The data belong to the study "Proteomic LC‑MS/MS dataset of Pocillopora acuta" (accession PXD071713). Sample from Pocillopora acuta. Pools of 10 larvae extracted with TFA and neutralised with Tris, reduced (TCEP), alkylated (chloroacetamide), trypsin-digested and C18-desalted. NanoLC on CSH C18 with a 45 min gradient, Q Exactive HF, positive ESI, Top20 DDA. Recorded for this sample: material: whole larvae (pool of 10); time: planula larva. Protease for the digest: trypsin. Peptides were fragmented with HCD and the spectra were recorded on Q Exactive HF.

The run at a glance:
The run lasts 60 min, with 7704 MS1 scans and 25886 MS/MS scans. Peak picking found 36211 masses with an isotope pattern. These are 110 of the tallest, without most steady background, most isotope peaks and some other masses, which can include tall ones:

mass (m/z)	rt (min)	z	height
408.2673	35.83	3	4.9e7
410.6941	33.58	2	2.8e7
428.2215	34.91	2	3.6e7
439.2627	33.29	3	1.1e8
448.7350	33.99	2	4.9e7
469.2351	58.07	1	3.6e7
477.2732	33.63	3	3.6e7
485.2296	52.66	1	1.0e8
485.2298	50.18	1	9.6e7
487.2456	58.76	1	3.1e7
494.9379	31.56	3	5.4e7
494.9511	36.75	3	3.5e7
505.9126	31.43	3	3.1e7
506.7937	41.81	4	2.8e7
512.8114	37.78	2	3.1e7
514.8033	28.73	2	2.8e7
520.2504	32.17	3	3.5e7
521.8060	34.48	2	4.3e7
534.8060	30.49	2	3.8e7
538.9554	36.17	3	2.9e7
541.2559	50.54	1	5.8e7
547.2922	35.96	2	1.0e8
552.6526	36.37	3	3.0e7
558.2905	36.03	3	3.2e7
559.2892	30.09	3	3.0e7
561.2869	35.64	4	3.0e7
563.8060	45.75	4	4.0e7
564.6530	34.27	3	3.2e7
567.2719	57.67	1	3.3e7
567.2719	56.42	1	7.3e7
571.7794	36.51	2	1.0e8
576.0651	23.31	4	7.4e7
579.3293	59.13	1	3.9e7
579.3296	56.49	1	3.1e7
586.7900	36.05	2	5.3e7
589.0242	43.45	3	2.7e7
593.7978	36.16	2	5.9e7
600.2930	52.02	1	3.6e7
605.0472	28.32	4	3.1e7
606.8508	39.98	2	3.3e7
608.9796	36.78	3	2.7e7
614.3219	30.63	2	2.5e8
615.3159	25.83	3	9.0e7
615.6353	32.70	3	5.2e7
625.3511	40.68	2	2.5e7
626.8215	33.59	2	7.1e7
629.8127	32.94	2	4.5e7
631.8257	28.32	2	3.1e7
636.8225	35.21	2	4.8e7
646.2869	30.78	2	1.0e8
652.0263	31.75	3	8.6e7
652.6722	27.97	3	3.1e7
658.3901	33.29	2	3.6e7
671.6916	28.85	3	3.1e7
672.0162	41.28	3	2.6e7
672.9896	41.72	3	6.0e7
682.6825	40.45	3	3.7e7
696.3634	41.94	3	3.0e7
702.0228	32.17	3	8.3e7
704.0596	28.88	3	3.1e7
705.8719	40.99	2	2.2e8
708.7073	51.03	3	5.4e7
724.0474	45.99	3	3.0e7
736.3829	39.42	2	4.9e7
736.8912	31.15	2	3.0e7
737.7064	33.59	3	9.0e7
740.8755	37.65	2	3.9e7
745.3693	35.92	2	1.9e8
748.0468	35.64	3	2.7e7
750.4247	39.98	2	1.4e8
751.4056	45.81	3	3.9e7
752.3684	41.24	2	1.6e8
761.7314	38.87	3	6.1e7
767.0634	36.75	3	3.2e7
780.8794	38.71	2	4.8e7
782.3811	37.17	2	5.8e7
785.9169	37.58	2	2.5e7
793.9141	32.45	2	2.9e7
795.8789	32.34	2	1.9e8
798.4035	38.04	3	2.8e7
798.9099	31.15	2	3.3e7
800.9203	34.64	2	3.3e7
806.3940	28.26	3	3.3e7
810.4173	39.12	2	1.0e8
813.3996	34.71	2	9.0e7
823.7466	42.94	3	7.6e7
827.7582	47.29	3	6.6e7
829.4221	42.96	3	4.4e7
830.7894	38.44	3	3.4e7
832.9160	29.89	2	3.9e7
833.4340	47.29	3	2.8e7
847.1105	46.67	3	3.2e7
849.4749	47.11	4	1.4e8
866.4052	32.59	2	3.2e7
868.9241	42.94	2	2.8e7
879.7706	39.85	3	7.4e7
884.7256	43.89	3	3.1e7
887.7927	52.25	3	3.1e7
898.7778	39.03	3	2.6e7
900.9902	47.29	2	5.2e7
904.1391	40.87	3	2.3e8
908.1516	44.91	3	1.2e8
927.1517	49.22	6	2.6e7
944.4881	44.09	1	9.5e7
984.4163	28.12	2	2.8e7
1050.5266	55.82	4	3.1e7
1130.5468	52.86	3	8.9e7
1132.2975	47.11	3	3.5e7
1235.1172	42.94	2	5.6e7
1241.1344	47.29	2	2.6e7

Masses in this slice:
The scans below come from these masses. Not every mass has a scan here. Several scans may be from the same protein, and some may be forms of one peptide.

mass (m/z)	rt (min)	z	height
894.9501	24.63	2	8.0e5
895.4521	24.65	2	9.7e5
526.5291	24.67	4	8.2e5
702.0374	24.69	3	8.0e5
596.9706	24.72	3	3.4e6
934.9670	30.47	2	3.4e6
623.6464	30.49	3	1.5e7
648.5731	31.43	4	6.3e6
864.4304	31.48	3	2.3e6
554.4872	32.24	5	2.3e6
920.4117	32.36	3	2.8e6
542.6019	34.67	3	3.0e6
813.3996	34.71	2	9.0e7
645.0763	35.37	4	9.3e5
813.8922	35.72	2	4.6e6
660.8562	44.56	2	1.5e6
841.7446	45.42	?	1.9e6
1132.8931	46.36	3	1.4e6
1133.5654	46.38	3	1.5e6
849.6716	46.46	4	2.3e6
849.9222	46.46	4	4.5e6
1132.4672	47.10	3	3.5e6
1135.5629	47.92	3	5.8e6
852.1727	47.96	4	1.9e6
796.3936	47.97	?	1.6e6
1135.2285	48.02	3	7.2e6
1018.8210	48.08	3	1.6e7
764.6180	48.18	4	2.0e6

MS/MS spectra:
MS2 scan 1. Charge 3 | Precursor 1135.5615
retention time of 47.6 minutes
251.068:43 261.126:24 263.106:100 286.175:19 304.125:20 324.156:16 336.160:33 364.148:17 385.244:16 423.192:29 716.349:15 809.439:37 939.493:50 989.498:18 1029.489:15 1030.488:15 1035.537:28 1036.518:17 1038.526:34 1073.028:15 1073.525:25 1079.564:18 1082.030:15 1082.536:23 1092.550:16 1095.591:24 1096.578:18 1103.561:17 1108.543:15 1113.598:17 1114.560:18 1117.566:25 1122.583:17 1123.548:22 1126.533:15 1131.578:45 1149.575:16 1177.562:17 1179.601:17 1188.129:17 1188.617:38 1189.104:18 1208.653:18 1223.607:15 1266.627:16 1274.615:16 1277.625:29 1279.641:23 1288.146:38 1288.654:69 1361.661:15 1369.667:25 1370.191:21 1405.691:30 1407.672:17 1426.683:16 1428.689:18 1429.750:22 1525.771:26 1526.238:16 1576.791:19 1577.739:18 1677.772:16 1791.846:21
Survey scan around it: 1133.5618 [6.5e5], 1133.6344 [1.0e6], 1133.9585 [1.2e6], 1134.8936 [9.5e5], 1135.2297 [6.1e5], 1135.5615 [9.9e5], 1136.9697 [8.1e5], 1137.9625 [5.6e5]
ID: TAIVIAHCPEGGQQGNTNKGVSVIAEYLESLGM[+15.9949] selected as M+2 0.90
Ions assigned:
b3 286.175
y3 336.160
int(AEY) 364.148
b4 385.244
y4 423.192
b8 809.439
b10 1035.537
b21^2 1038.526
b22-18^2 1073.028
b22-17^2 1073.525
b22^2 1082.030
b22^2 M+1 1082.536
b11 1092.550
b23-18^2 1122.583
y10-18 1123.548
b23^2 1131.578
b12 1149.575
b24-17^2 1179.601
b24^2 1188.129
b25^2 1223.607
b13 1277.625
b26-17^2 1279.641
b26^2 1288.146
b26^2 M+1 1288.654
b27^2 1369.667
b14 1405.691
b30-17^2 1525.771
b17 1677.772
b18 1791.846

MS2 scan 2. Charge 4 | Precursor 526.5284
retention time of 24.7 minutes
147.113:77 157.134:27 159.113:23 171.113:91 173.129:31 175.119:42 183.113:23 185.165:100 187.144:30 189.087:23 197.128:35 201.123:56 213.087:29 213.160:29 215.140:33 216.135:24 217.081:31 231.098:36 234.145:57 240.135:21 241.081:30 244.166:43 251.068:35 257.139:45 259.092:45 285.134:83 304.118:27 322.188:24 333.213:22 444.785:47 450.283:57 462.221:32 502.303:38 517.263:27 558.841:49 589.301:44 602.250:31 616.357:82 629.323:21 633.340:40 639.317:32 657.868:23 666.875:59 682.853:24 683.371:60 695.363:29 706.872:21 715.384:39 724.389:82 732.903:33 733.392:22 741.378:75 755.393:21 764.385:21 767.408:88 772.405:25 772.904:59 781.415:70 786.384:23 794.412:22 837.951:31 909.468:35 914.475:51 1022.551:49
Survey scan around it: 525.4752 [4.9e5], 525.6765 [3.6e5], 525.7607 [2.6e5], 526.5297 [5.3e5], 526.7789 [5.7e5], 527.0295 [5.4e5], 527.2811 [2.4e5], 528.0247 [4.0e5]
ID: AVEELNDTDLDGRTIKVSK 0.99
Ions assigned:
y1 147.113
b2 171.113
y2-18 216.135
y2 234.145
y3 333.213
y8^2 444.785
y9^2 502.303
y10^2 558.841
y11^2 616.357
y12-18^2 657.868
y12^2 666.875
y13-18^2 715.384
y13^2 724.389
y14-18^2 772.405
y14-17^2 772.904
y14^2 781.415
y15^2 837.951

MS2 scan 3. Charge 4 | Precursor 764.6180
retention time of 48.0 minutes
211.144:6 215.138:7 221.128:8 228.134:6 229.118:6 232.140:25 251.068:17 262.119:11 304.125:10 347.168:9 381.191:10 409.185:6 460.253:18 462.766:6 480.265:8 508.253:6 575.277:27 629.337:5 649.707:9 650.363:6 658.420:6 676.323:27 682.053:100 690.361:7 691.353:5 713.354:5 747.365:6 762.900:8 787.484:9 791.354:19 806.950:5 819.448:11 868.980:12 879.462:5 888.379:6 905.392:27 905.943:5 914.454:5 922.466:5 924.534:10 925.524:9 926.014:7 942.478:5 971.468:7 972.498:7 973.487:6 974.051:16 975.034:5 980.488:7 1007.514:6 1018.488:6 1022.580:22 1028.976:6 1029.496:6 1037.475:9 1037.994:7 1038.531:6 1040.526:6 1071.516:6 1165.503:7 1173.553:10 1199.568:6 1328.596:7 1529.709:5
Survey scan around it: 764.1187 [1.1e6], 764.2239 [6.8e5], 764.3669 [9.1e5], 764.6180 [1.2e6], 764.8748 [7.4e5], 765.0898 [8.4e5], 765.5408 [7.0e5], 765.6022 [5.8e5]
ID: GFGFVTVNSADDIQRAVEELNDTDLDGR selected as M+2 0.98
Ions assigned:
y2 232.140
b3 262.119
y3 347.168
a4 381.191
b4 409.185
y4 460.253
a5 480.265
b5 508.253
y5 575.277
y6 676.323
b7-18 690.361
y7 791.354
y8-17 888.379
y8 905.392
y16^2 922.466
y17-17^2 971.468
b10 980.488
y9 1018.488
y18-17^2 1028.976
y18^2 1037.475
y21^2 1173.553

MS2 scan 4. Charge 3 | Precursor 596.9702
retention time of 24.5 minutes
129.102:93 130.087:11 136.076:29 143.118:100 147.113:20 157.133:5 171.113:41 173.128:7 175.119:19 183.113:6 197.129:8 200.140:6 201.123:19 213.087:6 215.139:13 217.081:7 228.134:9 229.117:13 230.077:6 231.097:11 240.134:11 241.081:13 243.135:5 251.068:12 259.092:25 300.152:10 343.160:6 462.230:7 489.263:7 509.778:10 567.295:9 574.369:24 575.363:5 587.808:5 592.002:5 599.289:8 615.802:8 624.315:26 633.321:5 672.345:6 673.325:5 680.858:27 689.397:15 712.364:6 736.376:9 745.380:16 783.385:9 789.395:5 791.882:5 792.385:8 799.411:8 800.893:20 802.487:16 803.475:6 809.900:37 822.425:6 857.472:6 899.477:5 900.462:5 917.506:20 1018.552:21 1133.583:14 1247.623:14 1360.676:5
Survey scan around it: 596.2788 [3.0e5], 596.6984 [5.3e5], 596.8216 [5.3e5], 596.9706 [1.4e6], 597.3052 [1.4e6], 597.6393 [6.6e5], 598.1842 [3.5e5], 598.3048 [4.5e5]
Relative to scan 2, the neutral mass is about 314.20 Da lighter. Shared peaks include that scan's b2 and y1. Moved by the same mass, divided by the ion's charge: scan 2's y12^2 to 509.778 (y9^2 here), y13^2 to 567.295 (y10^2 here), y14^2 to 624.315 (y11^2 here), y15^2 to 680.858 (y12^2 here).
ID: AVEELNDTDLDGRTIK 0.99
Ions assigned:
y1-18 129.102
y1-17 130.087
a2 143.118
y1 147.113
b2 171.113
int(TI-18) 197.129
int(LN-28) 200.140
int(VE-28) 201.123
int(TI) 215.139
int(DT) 217.081
int(LN) 228.134
int(VE) 229.117
int(ND) 230.077
int(EE-28) 231.097
int(EE-18) 241.081
int(EL) 243.135
int(EE) 259.092
b3 300.152
int(LND) 343.160
y9^2 509.778
y10^2 567.295
y5 574.369
y11-17^2 615.802
y11^2 624.315
y12-17^2 672.345
y12^2 680.858
y6 689.397
y13-18^2 736.376
y13^2 745.380
y14-18^2 800.893
y14^2 809.900
y8 917.506
y9 1018.552
y10 1133.583
y11 1247.623

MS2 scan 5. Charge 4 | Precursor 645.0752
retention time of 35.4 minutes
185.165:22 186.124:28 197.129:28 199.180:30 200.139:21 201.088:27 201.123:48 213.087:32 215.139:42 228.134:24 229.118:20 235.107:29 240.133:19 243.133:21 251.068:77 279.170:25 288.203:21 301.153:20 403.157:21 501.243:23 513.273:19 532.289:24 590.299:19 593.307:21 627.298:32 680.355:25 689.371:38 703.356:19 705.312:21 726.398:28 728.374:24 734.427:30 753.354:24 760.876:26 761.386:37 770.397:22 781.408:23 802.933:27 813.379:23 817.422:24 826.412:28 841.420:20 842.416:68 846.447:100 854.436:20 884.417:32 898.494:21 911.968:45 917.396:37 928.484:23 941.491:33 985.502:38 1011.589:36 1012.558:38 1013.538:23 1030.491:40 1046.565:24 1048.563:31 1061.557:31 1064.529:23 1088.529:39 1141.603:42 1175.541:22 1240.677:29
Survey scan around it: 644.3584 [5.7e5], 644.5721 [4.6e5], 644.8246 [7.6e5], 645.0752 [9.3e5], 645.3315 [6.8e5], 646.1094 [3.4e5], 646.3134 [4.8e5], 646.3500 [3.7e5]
ID: GKDFSAFM[Oxidation]AGGIHVEGTKYQFLR selected as M+2 0.99
Ions assigned:
b2 186.124
int(GGI) 228.134
y2 288.203
b3 301.153
y11^2 689.371
y5 726.398
b7 753.354
y14^2 802.933
y16^2 911.968
y17^2 985.502
y8 1012.558
y19^2 1064.529
y9 1141.603
y10 1240.677

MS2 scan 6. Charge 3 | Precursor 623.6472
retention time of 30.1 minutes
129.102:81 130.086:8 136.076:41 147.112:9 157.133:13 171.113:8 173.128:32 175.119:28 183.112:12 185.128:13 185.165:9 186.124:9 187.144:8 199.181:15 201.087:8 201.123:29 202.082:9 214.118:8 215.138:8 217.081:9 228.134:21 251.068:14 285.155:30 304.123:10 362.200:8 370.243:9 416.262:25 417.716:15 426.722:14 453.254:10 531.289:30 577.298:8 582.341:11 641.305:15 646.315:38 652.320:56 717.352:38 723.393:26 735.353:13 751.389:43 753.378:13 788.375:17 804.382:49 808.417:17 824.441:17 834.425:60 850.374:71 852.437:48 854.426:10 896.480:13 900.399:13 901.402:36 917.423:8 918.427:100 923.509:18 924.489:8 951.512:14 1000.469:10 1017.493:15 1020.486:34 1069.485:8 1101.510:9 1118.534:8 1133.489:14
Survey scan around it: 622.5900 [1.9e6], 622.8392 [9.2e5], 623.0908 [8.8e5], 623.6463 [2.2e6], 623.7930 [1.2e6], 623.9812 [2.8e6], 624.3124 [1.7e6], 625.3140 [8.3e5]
ID: SRGFGFVTVNSADDIQR 0.99
Ions assigned:
int(VT-28) 173.128
y1 175.119
int(VT-18) 183.112
int(VN-28) 186.124
int(VT) 201.123
int(NS) 202.082
int(VN) 214.118
y3 416.262
b8-18^2 417.716
b8^2 426.722
y4 531.289
y5 646.315
b6 652.320
y6 717.352
a7 723.393
b7 751.389
y7 804.382
a8 824.441
b8-18 834.425
b8 852.437
y8-17 901.402
y8 918.427
a9 923.509
b9 951.512
y9-17 1000.469
y9 1017.493
y10-17 1101.510
y10 1118.534

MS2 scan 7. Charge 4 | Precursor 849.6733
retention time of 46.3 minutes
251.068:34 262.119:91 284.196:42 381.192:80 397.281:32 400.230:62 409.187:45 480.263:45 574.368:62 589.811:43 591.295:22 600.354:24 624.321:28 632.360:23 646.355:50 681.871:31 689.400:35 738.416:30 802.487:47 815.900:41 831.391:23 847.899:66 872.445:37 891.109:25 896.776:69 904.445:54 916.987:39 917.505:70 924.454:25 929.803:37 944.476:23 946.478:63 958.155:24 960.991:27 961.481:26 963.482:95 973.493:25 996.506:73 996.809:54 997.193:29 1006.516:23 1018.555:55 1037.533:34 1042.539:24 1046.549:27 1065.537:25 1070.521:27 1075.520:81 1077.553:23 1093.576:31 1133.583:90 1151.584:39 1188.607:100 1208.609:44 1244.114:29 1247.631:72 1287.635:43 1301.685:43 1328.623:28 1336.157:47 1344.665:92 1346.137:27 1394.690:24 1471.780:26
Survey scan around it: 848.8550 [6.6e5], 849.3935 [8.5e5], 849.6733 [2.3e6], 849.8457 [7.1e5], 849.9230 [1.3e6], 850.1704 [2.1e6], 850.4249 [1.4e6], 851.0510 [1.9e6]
Compared with scan 4, this peptide measures about 1606.78 Da heavier. Shared peaks include that scan's y5, y6, y8, y9, y10, y11 and y11^2.
ID: GFGFVTVNSADDIQRAVEELNDTDLDGRTIK 0.99
Ions assigned:
b3 262.119
a4 381.192
b4 409.187
y5 574.368
b6-18 591.295
y11^2 624.321
y6 689.400
y7 802.487
b16-17^2 831.391
y24^3 896.776
y8 917.505
y25^3 929.803
y26^3 963.482
y27^3 996.506
y9 1018.555
y19^2 1093.576
y10 1133.583
y21^2 1208.609
y22^2 1244.114
y11 1247.631
y23^2 1287.635
y24-17^2 1336.157
y24^2 1344.665

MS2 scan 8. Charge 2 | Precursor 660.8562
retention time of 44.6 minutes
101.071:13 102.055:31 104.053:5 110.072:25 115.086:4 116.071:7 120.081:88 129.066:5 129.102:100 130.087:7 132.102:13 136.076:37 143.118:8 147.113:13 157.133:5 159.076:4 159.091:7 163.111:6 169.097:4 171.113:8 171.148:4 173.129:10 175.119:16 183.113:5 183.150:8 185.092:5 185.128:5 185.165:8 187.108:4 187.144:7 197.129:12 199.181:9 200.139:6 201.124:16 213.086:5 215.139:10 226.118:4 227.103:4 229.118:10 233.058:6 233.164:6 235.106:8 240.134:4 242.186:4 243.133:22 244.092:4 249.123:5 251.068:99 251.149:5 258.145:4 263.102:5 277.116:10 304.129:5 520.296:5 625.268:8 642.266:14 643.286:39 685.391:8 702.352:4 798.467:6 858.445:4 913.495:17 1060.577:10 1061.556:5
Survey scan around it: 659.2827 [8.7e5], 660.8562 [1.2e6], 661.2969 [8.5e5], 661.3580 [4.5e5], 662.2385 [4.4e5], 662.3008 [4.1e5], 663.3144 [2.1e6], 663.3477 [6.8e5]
ID: LKGSGLELDFEL 0.90
Ions assigned:
immonium E 102.055
immonium F 120.081
y1 132.102
b2 242.186
y2-18 243.133
b7 685.391
b8 798.467
b9 913.495
b10 1060.577

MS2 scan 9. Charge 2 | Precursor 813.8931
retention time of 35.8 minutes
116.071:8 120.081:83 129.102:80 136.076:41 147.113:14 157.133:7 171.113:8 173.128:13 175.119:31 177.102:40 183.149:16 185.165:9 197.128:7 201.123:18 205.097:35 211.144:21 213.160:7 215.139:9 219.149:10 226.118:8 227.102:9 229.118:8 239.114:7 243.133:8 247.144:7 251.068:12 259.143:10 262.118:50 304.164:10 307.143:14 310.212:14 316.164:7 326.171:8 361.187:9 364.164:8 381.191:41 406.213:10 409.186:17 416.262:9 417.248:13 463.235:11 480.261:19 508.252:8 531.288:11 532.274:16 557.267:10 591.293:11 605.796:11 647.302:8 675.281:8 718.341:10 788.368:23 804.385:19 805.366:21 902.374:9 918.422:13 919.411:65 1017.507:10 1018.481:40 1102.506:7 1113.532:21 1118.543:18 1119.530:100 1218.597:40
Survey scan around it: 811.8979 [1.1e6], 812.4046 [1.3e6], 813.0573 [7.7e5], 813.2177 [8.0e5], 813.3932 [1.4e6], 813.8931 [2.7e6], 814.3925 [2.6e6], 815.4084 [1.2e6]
ID: GFGFVTVNSADDIQ[Deamidated]R 0.98
Ions assigned:
immonium F 120.081
int(VT-28) 173.128
y1 175.119
a2 177.102
int(VT) 201.123
b2 205.097
int(IQ[Deamidated]-28) 215.139
int(FV-28) 219.149
int(DI) 229.118
int(IQ[Deamidated]) 243.133
int(FV) 247.144
b3 262.118
y2 304.164
a4 381.191
b4 409.186
y3 417.248
a5 480.261
b5 508.252
y4 532.274
b6-18 591.293
y5 647.302
y6 718.341
y7 805.366
y8-17 902.374
y8 919.411
y9 1018.481
y10-17 1102.506
y10 1119.530
y11 1218.597

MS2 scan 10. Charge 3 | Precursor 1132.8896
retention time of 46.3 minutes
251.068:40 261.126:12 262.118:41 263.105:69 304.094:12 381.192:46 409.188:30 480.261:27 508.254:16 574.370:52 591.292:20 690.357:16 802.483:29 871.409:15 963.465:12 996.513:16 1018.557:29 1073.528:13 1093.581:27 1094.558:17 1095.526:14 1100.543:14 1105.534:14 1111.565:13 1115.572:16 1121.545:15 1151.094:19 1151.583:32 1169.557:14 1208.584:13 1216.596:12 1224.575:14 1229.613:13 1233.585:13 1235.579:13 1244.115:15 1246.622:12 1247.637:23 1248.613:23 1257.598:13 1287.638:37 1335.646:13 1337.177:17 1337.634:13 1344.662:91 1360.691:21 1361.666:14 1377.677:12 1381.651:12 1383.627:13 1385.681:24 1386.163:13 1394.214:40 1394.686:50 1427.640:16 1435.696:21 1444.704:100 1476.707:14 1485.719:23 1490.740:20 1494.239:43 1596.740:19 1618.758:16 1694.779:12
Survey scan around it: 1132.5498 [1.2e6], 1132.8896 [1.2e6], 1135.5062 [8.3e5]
ID: GFGFVTVNSADDIQRAVEELNDTDLDGRTIK selected as M+1 0.99
Ions assigned:
b3 262.118
a4 381.192
b4 409.188
a5 480.261
b5 508.254
y5 574.370
b6-18 591.292
b7-18 690.357
y7 802.483
b10-17 963.465
y9 1018.557
y19^2 1093.581
b11 1095.526
y10-18 1115.572
y20^2 1151.094
y21^2 1208.584
y11-18 1229.613
y22^2 1244.115
y11 1247.637
y23^2 1287.638
y24-18^2 1335.646
y24^2 1344.662
y12 1360.691
y25-17^2 1385.681
y25^2 1394.214
y26-18^2 1435.696
y26^2 1444.704
y27-17^2 1485.719
y27^2 1494.239

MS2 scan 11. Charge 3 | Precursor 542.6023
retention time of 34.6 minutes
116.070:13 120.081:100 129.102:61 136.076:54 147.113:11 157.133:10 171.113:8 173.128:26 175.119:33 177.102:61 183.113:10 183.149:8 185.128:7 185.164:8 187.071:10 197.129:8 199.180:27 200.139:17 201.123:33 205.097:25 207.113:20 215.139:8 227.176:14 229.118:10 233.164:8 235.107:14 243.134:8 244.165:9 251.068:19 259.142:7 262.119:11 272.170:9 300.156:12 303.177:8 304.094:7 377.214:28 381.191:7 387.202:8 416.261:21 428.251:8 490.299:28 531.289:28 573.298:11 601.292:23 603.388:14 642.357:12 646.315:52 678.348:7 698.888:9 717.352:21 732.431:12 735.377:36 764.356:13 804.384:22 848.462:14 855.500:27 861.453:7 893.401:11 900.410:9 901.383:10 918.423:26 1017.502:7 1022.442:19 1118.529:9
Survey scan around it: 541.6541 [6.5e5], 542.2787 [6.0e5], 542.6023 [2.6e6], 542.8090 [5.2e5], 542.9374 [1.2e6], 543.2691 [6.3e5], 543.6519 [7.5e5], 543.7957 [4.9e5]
Against scan 9, this peptide measures about 0.99 Da lighter. Recurring here: scan 9's b2, b3 and y1. Shifted by that mass: scan 9's y2 to 303.177, y3 to 416.261, y4 to 531.289, y5 to 646.315, y6 to 717.352.
ID: GFGFVTVNSADDIQR 0.99
Ions assigned:
immonium F 120.081
y1 175.119
a2 177.102
b2 205.097
b3 262.119
y2 303.177
y3 416.261
y4 531.289
y5 646.315
y6 717.352
y7 804.384
y8-18 900.410
y8 918.423
y9 1017.502

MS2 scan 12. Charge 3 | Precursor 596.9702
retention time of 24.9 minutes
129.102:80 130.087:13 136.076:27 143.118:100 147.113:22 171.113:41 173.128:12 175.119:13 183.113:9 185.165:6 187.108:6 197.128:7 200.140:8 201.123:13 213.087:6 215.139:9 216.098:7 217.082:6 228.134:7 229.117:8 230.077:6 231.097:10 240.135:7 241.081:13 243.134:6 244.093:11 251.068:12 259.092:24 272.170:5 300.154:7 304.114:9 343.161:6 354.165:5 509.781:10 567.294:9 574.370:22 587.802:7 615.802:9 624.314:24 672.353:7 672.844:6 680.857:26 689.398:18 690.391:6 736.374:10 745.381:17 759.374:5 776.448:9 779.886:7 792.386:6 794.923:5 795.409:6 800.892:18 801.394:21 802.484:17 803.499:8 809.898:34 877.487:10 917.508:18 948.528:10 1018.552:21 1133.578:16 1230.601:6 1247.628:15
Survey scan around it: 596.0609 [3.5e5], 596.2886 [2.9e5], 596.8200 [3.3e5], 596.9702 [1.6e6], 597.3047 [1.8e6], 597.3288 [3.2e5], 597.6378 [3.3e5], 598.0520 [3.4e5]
The same precursor as scan 4 and at about the same time. Recurring here: that scan's y9^2, y10, y10^2, y11, y11^2, y12^2, y13^2 and y14^2.
ID: AVEELNDTDLDGRTIK 0.99
Ions assigned:
y1-18 129.102
y1-17 130.087
a2 143.118
y1 147.113
b2 171.113
int(TI-18) 197.128
int(LN-28) 200.140
int(VE-28) 201.123
int(TI) 215.139
int(DT) 217.082
int(LN) 228.134
int(VE) 229.117
int(ND) 230.077
int(EE-28) 231.097
int(EE-18) 241.081
int(EL) 243.134
int(EE) 259.092
b3 300.154
int(LND) 343.161
y9^2 509.781
y10^2 567.294
y5 574.370
y11-17^2 615.802
y11^2 624.314
y12-17^2 672.353
y12^2 680.857
y6 689.398
y13-18^2 736.374
y13^2 745.381
y14-18^2 800.892
y14-17^2 801.394
y7 802.484
y14^2 809.898
y8 917.508
y9 1018.552
y10 1133.578
y11-17 1230.601
y11 1247.628

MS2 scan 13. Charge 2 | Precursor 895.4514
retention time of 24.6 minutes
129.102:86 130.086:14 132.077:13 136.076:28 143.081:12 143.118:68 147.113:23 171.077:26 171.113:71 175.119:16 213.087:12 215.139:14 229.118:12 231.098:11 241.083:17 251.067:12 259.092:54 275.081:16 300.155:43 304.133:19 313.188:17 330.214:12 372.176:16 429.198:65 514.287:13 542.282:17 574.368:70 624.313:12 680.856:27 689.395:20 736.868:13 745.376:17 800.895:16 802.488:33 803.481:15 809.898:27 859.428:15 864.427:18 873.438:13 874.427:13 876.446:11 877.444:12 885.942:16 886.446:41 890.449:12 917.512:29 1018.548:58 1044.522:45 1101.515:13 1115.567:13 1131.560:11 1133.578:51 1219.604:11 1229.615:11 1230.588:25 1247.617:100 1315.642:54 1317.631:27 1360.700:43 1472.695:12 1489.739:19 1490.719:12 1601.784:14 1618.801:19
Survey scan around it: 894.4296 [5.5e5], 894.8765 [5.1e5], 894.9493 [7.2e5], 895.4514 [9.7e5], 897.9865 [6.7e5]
ID: AVEELNDTDLDGRTIK selected as M+1 0.99
Ions assigned:
y1-18 129.102
y1-17 130.086
a2 143.118
y1 147.113
b2 171.113
int(TI) 215.139
int(VE) 229.118
int(EE-28) 231.098
int(EE-18) 241.083
int(EE) 259.092
b3 300.155
int(EEL) 372.176
b4 429.198
a5 514.287
b5 542.282
y5 574.368
y11^2 624.313
y12^2 680.856
y6 689.395
y13-17^2 736.868
y13^2 745.376
y14-18^2 800.895
y7 802.488
y14^2 809.898
y15^2 859.428
parent-18^2 885.942
parent-17^2 886.446
y8 917.512
y9 1018.548
y10-18 1115.567
y10 1133.578
y11-18 1229.615
y11-17 1230.588
y11 1247.617
y12 1360.700
y13 1489.739
y14-17 1601.784
y14 1618.801

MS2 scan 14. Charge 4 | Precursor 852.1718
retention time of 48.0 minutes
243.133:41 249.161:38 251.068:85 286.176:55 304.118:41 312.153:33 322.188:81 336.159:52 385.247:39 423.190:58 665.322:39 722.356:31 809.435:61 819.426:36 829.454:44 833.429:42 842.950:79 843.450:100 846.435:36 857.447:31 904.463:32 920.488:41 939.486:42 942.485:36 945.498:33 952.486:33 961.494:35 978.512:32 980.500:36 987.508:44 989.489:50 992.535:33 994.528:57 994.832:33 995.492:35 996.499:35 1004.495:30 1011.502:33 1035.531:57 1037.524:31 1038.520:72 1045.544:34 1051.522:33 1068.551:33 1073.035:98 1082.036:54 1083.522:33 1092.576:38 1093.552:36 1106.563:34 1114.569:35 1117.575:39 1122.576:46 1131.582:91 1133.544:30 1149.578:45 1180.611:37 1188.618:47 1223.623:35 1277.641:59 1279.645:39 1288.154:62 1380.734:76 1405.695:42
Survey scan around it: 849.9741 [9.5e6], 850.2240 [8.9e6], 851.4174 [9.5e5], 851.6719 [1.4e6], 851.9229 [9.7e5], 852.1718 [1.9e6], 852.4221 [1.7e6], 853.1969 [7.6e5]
ID: TAIVIAHCPEGGQQGNTNKGVSVIAEYLESLGM[+15.9949] selected as M+3 0.90
Ions assigned:
b3 286.176
int(IAH) 322.188
y3 336.159
b4 385.247
y4 423.190
y6 665.322
b8 809.435
b10 1035.531
b21^2 1038.520
b22-18^2 1073.035
b22^2 1082.036
b23-18^2 1122.576
b23^2 1131.582
b12 1149.578
b25^2 1223.623
b13 1277.641
b26-17^2 1279.645
b26^2 1288.154
b14 1405.695

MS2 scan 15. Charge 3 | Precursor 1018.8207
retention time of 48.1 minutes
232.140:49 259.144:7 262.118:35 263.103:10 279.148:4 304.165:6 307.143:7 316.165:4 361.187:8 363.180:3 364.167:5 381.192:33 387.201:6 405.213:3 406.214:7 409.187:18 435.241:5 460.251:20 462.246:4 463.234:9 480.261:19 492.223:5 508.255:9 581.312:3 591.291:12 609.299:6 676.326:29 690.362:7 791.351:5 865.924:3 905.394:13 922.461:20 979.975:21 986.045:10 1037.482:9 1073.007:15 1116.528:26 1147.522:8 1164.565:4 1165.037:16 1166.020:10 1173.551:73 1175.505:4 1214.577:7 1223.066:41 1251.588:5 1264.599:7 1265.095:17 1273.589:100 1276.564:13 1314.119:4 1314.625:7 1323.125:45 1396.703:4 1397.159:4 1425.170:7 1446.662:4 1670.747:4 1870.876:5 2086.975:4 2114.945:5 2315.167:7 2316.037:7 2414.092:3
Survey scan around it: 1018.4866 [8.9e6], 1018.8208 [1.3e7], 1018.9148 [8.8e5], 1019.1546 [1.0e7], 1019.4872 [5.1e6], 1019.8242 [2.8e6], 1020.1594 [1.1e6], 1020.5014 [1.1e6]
ID: GFGFVTVNSADDIQRAVEELNDTDLDGR selected as M+1 0.99
Ions assigned:
y2 232.140
b3 262.118
int(GFV) 304.165
a4 381.192
int(GFVT) 405.213
b4 409.187
y4 460.251
a5 480.261
b5 508.255
a6 581.312
b6-18 591.291
b6 609.299
y6 676.326
b7-18 690.362
y7 791.351
y15^2 865.924
y8 905.394
y16^2 922.461
y17^2 979.975
y18^2 1037.482
y19^2 1073.007
y20^2 1116.528
y10 1147.522
y21-17^2 1165.037
y21^2 1173.551
y22^2 1223.066
y23-18^2 1264.599
y23-17^2 1265.095
y23^2 1273.589
y11 1276.564
y24-18^2 1314.119
y24-17^2 1314.625
y24^2 1323.125
y26^2 1425.170
y13 1446.662

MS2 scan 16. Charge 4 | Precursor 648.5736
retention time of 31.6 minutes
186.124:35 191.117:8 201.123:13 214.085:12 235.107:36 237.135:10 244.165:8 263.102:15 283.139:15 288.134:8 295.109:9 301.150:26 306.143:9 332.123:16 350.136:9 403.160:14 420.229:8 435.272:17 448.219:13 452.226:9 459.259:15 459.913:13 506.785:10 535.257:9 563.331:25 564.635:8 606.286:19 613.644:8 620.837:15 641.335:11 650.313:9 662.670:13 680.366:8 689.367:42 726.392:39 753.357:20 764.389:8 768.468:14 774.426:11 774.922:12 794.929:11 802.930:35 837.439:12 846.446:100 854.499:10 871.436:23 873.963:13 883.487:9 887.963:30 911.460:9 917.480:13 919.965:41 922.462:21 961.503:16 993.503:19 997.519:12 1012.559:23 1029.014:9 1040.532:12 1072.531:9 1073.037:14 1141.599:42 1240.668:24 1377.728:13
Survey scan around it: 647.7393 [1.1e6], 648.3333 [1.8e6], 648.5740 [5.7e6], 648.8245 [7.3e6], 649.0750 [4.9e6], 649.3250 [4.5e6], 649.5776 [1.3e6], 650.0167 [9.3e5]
ID: GKDFSAFM[Dioxidation]AGGIHVEGTKYQFLR 0.85
Ions assigned:
b2 186.124
int(FS) 235.107
int(HV) 237.135
int(DF) 263.102
b3-18 283.139
int(FSA-18) 288.134
b3 301.150
int(FSA) 306.143
int(DFS-18) 332.123
int(DFS) 350.136
y3 435.272
b4 448.219
y11^3 459.913
y8^2 506.785
b5 535.257
y4 563.331
b6 606.286
y16^3 613.644
y10^2 620.837
y17^3 662.670
y11-18^2 680.366
y11^2 689.367
y5 726.392
b7 753.357
y20^3 764.389
y13^2 774.426
y13^2 M+1 774.922
y14^2 802.930
y16-17^2 911.460
y16^2 919.965
y17^2 993.503
y8 1012.559
y18^2 1029.014
y19^2 1072.531
y19^2 M+1 1073.037
y9 1141.599
y10 1240.668
y11 1377.728

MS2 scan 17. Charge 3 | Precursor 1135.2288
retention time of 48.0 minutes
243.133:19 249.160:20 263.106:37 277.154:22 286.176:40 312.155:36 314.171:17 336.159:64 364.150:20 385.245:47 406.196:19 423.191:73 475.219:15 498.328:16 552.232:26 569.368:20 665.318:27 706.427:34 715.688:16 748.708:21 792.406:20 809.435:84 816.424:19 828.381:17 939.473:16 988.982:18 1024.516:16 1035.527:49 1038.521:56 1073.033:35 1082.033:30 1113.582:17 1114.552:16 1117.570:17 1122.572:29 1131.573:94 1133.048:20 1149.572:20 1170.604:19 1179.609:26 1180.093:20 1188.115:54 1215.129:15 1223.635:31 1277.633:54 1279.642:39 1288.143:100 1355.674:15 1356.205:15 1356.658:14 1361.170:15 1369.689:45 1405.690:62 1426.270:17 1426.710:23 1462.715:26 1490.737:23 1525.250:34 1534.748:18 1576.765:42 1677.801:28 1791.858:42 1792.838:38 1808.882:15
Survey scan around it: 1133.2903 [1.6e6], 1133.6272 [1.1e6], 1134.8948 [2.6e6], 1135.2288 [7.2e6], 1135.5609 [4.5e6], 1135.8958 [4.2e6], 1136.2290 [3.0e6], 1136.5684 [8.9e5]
ID: TAIVIAHCPEGGQQGNTNKGVSVIAEYLESLGM[+15.9949] selected as M+1 0.90
Ions assigned:
int(LE) 243.133
int(YL-28) 249.160
int(YL) 277.154
b3 286.176
int(IAE) 314.171
y3 336.159
int(AEY) 364.150
b4 385.245
int(EYL) 406.196
y4 423.191
b5 498.328
y5 552.232
b6 569.368
y6 665.318
b7 706.427
b8 809.435
y7 828.381
b20^2 988.982
b10 1035.527
b21^2 1038.521
b22-18^2 1073.033
b22^2 1082.033
b23-18^2 1122.572
b23^2 1131.573
b12 1149.572
b24-17^2 1179.609
b24^2 1188.115
b25-17^2 1215.129
b25^2 1223.635
b13 1277.633
b26-17^2 1279.642
b26^2 1288.143
b27-17^2 1361.170
b27^2 1369.689
b14 1405.690
y13 1426.710
b15 1462.715
b29^2 1490.737
b30-18^2 1525.250
b16 1576.765
b17 1677.801
b18 1791.858

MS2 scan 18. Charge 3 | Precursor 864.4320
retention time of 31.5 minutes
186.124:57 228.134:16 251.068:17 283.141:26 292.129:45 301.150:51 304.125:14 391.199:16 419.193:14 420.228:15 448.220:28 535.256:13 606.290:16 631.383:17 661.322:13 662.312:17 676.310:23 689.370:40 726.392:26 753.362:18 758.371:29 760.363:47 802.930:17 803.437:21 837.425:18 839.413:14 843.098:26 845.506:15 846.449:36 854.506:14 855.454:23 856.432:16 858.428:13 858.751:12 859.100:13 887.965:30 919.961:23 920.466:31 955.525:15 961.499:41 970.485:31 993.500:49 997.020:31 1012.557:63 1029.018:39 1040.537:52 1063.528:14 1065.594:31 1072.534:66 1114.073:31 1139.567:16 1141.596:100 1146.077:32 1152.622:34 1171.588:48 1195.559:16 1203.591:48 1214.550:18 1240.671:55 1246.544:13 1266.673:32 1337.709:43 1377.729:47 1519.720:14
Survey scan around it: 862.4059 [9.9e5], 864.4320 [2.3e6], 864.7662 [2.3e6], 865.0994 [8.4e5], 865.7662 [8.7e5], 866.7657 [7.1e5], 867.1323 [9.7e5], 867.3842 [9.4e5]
The same neutral mass as scan 16, in a different charge state and at about the same time. Recurring here: scan 16's y10, y11, y11^2, y14^2, y16^2, y17^2, y18^2 and y19^2.
ID: GKDFSAFM[Dioxidation]AGGIHVEGTKYQFLR 0.90
Ions assigned:
b2 186.124
int(GGI) 228.134
b3-18 283.141
int(YQ) 292.129
b3 301.150
int(KDF) 391.199
b4 448.220
b5 535.256
b6 606.290
b13^2 676.310
y11^2 689.370
y5 726.392
b7 753.362
y14^2 802.930
y14^2 M+1 803.437
parent-18^3 858.428
parent-17^3 858.751
y16^2 919.961
y16^2 M+1 920.466
y7 955.525
y17^2 993.500
y8 1012.557
y18^2 1029.018
y19-18^2 1063.528
y19^2 1072.534
y9 1141.596
y20^2 1146.077
y21^2 1203.591
b12 1214.550
y10 1240.671
y11 1377.729

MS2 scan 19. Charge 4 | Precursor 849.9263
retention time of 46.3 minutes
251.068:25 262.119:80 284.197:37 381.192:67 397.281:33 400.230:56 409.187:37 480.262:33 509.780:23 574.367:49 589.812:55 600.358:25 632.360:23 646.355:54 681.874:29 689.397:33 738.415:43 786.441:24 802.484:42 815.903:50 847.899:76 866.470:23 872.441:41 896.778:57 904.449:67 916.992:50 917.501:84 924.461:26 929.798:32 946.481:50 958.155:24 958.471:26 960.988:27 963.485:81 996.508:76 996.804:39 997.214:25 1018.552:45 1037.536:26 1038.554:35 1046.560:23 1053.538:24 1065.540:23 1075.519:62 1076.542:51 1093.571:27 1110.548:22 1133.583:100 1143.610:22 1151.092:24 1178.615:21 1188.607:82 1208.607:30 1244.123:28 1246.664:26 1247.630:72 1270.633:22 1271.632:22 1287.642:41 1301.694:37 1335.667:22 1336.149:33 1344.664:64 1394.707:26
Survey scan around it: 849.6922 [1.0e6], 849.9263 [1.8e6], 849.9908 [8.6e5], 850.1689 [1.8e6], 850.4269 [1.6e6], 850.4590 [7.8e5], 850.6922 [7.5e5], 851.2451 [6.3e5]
ID: GFGFVTVNSADDIQRAVEELNDTDLDGRTIK selected as M+1 0.98
Ions assigned:
b3 262.119
a4 381.192
b4 409.187
y9^2 509.780
y5 574.367
y6 689.397
y7 802.484
y24^3 896.778
y8 917.501
y25^3 929.798
y26^3 963.485
y27^3 996.508
y9 1018.552
y19^2 1093.571
y10 1133.583
y20^2 1151.092
y21^2 1208.607
y22^2 1244.123
y11 1247.630
y23^2 1287.642
y24-18^2 1335.667
y24-17^2 1336.149
y24^2 1344.664

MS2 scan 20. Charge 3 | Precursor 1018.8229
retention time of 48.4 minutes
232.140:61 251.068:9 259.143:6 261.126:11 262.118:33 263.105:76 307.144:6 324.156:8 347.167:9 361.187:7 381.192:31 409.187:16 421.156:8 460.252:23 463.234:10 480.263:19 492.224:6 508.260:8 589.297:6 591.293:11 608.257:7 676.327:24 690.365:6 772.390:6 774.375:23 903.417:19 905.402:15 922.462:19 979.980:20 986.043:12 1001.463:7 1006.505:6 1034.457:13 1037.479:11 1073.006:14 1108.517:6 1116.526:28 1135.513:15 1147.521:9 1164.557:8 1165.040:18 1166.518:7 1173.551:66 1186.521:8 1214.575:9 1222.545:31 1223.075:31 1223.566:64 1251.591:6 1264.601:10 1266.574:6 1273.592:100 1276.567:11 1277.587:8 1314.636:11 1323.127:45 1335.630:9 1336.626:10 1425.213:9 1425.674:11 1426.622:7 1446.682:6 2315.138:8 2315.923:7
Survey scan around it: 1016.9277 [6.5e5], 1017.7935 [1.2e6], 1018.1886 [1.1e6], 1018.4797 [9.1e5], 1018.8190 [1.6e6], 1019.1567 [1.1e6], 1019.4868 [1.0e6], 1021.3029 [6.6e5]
ID: GFGFVTVNSADDIQRAVEELNDTDLDGR selected as M+1 0.99
Ions assigned:
y2 232.140
b3 262.118
y3 347.167
a4 381.192
b4 409.187
y4 460.252
a5 480.263
b5 508.260
b6-18 591.293
y6 676.327
b7-18 690.365
y8 905.402
y16^2 922.462
y17^2 979.980
y9-17 1001.463
y18^2 1037.479
y19^2 1073.006
y20^2 1116.526
y10 1147.521
y21-17^2 1165.040
y21^2 1173.551
y22-17^2 1214.575
y22^2 1223.075
y23-18^2 1264.601
y23^2 1273.592
y11 1276.567
y24-17^2 1314.636
y24^2 1323.127
y13 1446.682

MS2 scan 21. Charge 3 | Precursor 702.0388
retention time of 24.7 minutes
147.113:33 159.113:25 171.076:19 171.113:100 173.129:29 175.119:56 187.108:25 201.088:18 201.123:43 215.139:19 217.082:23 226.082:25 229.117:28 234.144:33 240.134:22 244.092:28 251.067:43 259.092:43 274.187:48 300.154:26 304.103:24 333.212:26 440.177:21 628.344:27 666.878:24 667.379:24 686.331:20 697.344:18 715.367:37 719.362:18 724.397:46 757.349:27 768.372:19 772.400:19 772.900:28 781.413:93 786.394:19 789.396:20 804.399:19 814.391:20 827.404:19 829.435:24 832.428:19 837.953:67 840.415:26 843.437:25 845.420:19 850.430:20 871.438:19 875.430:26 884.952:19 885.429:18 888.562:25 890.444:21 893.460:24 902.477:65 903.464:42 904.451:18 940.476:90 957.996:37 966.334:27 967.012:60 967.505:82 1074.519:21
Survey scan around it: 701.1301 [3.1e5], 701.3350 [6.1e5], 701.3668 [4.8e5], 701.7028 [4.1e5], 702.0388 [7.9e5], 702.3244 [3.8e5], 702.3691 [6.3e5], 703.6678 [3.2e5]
ID: AVEELNDTDLDGRTIKVSK selected as M+1 0.99
Ions assigned:
y1 147.113
b2 171.113
y2 234.144
b3 300.154
y3 333.212
y12^2 666.878
y12^2 M+1 667.379
y13^2 724.397
y14-18^2 772.400
y14-17^2 772.900
y14^2 781.413
y15-17^2 829.435
y15^2 837.953
y8 888.562
y16-18^2 893.460
y16^2 902.477
y17-18^2 957.996

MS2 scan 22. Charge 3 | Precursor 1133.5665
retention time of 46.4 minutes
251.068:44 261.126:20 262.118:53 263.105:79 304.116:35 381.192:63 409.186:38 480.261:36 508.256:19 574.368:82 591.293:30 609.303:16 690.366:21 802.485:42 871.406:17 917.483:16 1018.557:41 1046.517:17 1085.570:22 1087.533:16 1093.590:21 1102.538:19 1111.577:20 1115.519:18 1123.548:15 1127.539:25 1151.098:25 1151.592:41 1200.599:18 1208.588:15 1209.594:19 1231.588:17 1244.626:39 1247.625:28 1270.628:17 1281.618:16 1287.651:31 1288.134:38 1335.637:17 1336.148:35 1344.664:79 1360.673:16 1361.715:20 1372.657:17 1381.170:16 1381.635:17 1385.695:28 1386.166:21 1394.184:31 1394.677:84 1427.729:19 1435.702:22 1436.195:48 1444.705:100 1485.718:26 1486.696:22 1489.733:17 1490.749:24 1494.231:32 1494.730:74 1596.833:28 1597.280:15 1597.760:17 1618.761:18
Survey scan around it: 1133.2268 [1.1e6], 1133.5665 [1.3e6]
ID: GFGFVTVNSADDIQRAVEELNDTDLDGRTIK selected as M+3 0.99
Ions assigned:
b3 262.118
a4 381.192
b4 409.186
a5 480.261
b5 508.256
y5 574.368
b6-18 591.293
b6 609.303
b7-18 690.366
y7 802.485
y9 1018.557
y19^2 1093.590
b21-17^2 1123.548
y20^2 1151.098
y20^2 M+1 1151.592
y21^2 1208.588
b23-17^2 1231.588
y11 1247.625
y23^2 1287.651
y24-18^2 1335.637
y24-17^2 1336.148
y24^2 1344.664
y25-17^2 1385.695
y25^2 1394.184
y25^2 M+1 1394.677
y26-18^2 1435.702
y26-17^2 1436.195
y26^2 1444.705
y27-17^2 1485.718
y13 1489.733
y13 M+1 1490.749
y27^2 1494.231
y27^2 M+1 1494.730
y14 1618.761

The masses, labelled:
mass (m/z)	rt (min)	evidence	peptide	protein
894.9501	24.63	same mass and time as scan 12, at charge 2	AVEELNDTDLDGRTIK	RRM domain-containing protein (A0AAU9WMA7)
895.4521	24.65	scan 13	AVEELNDTDLDGRTIK selected as M+1	RRM domain-containing protein (A0AAU9WMA7)
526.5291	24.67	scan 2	AVEELNDTDLDGRTIKVSK	RRM domain-containing protein (A0AAU9WMA7)
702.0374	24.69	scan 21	AVEELNDTDLDGRTIKVSK selected as M+1	RRM domain-containing protein (A0AAU9WMA7)
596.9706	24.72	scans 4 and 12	AVEELNDTDLDGRTIK	RRM domain-containing protein (A0AAU9WMA7)
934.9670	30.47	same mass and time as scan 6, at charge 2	SRGFGFVTVNSADDIQR	RRM domain-containing protein (A0AAU9WMA7)
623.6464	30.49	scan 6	SRGFGFVTVNSADDIQR	RRM domain-containing protein (A0AAU9WMA7)
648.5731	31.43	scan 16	GKDFSAFM[Dioxidation]AGGIHVEGTKYQFLR	Profilin (A0AAU9XIT0)
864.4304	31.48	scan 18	GKDFSAFM[Dioxidation]AGGIHVEGTKYQFLR	Profilin (A0AAU9XIT0)
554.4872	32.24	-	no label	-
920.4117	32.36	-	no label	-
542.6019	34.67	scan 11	GFGFVTVNSADDIQR	RRM domain-containing protein (A0AAU9WMA7)
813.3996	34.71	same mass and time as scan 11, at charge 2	GFGFVTVNSADDIQR	RRM domain-containing protein (A0AAU9WMA7)
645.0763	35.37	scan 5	GKDFSAFM[Oxidation]AGGIHVEGTKYQFLR selected as M+2	Profilin (A0AAU9XIT0)
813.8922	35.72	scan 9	GFGFVTVNSADDIQ[Deamidated]R	RRM domain-containing protein (A0AAU9WMA7)
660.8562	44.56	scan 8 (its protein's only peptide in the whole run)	LKGSGLELDFEL	Sulfotransferase domain-containing protein (A0A3M6U9W6) (rests on one peptide)
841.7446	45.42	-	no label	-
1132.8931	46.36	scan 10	GFGFVTVNSADDIQRAVEELNDTDLDGRTIK selected as M+1	RRM domain-containing protein (A0AAU9WMA7)
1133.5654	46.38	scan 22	GFGFVTVNSADDIQRAVEELNDTDLDGRTIK selected as M+3	RRM domain-containing protein (A0AAU9WMA7)
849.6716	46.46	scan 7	GFGFVTVNSADDIQRAVEELNDTDLDGRTIK	RRM domain-containing protein (A0AAU9WMA7)
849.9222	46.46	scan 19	GFGFVTVNSADDIQRAVEELNDTDLDGRTIK selected as M+1	RRM domain-containing protein (A0AAU9WMA7)
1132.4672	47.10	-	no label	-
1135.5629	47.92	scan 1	TAIVIAHCPEGGQQGNTNKGVSVIAEYLESLGM[+15.9949] selected as M+2	Profilin (A0AAU9XIT0)
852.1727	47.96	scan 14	TAIVIAHCPEGGQQGNTNKGVSVIAEYLESLGM[+15.9949] selected as M+3	Profilin (A0AAU9XIT0)
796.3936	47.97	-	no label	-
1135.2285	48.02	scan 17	TAIVIAHCPEGGQQGNTNKGVSVIAEYLESLGM[+15.9949] selected as M+1	Profilin (A0AAU9XIT0)
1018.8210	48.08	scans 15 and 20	GFGFVTVNSADDIQRAVEELNDTDLDGR selected as M+1	RRM domain-containing protein (A0AAU9WMA7)
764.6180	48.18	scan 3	GFGFVTVNSADDIQRAVEELNDTDLDGR selected as M+2	RRM domain-containing protein (A0AAU9WMA7)

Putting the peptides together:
- Scans 1, 5, 14, 16, 17 and 18: 2 peptides of Profilin (PMEA_00024382, A0AAU9XIT0, Pocillopora meandrina). These scans cover residues 86-108 and 132-164 of its 164 residues.
- Scans 2, 3, 4, 6, 7, 9, 10, 11, 12, 13, 15, 19, 20, 21 and 22: 6 peptides of RRM domain-containing protein (PMEA_00007368, A0AAU9WMA7, Pocillopora meandrina). These scans cover residues 45-80 of its 166 residues.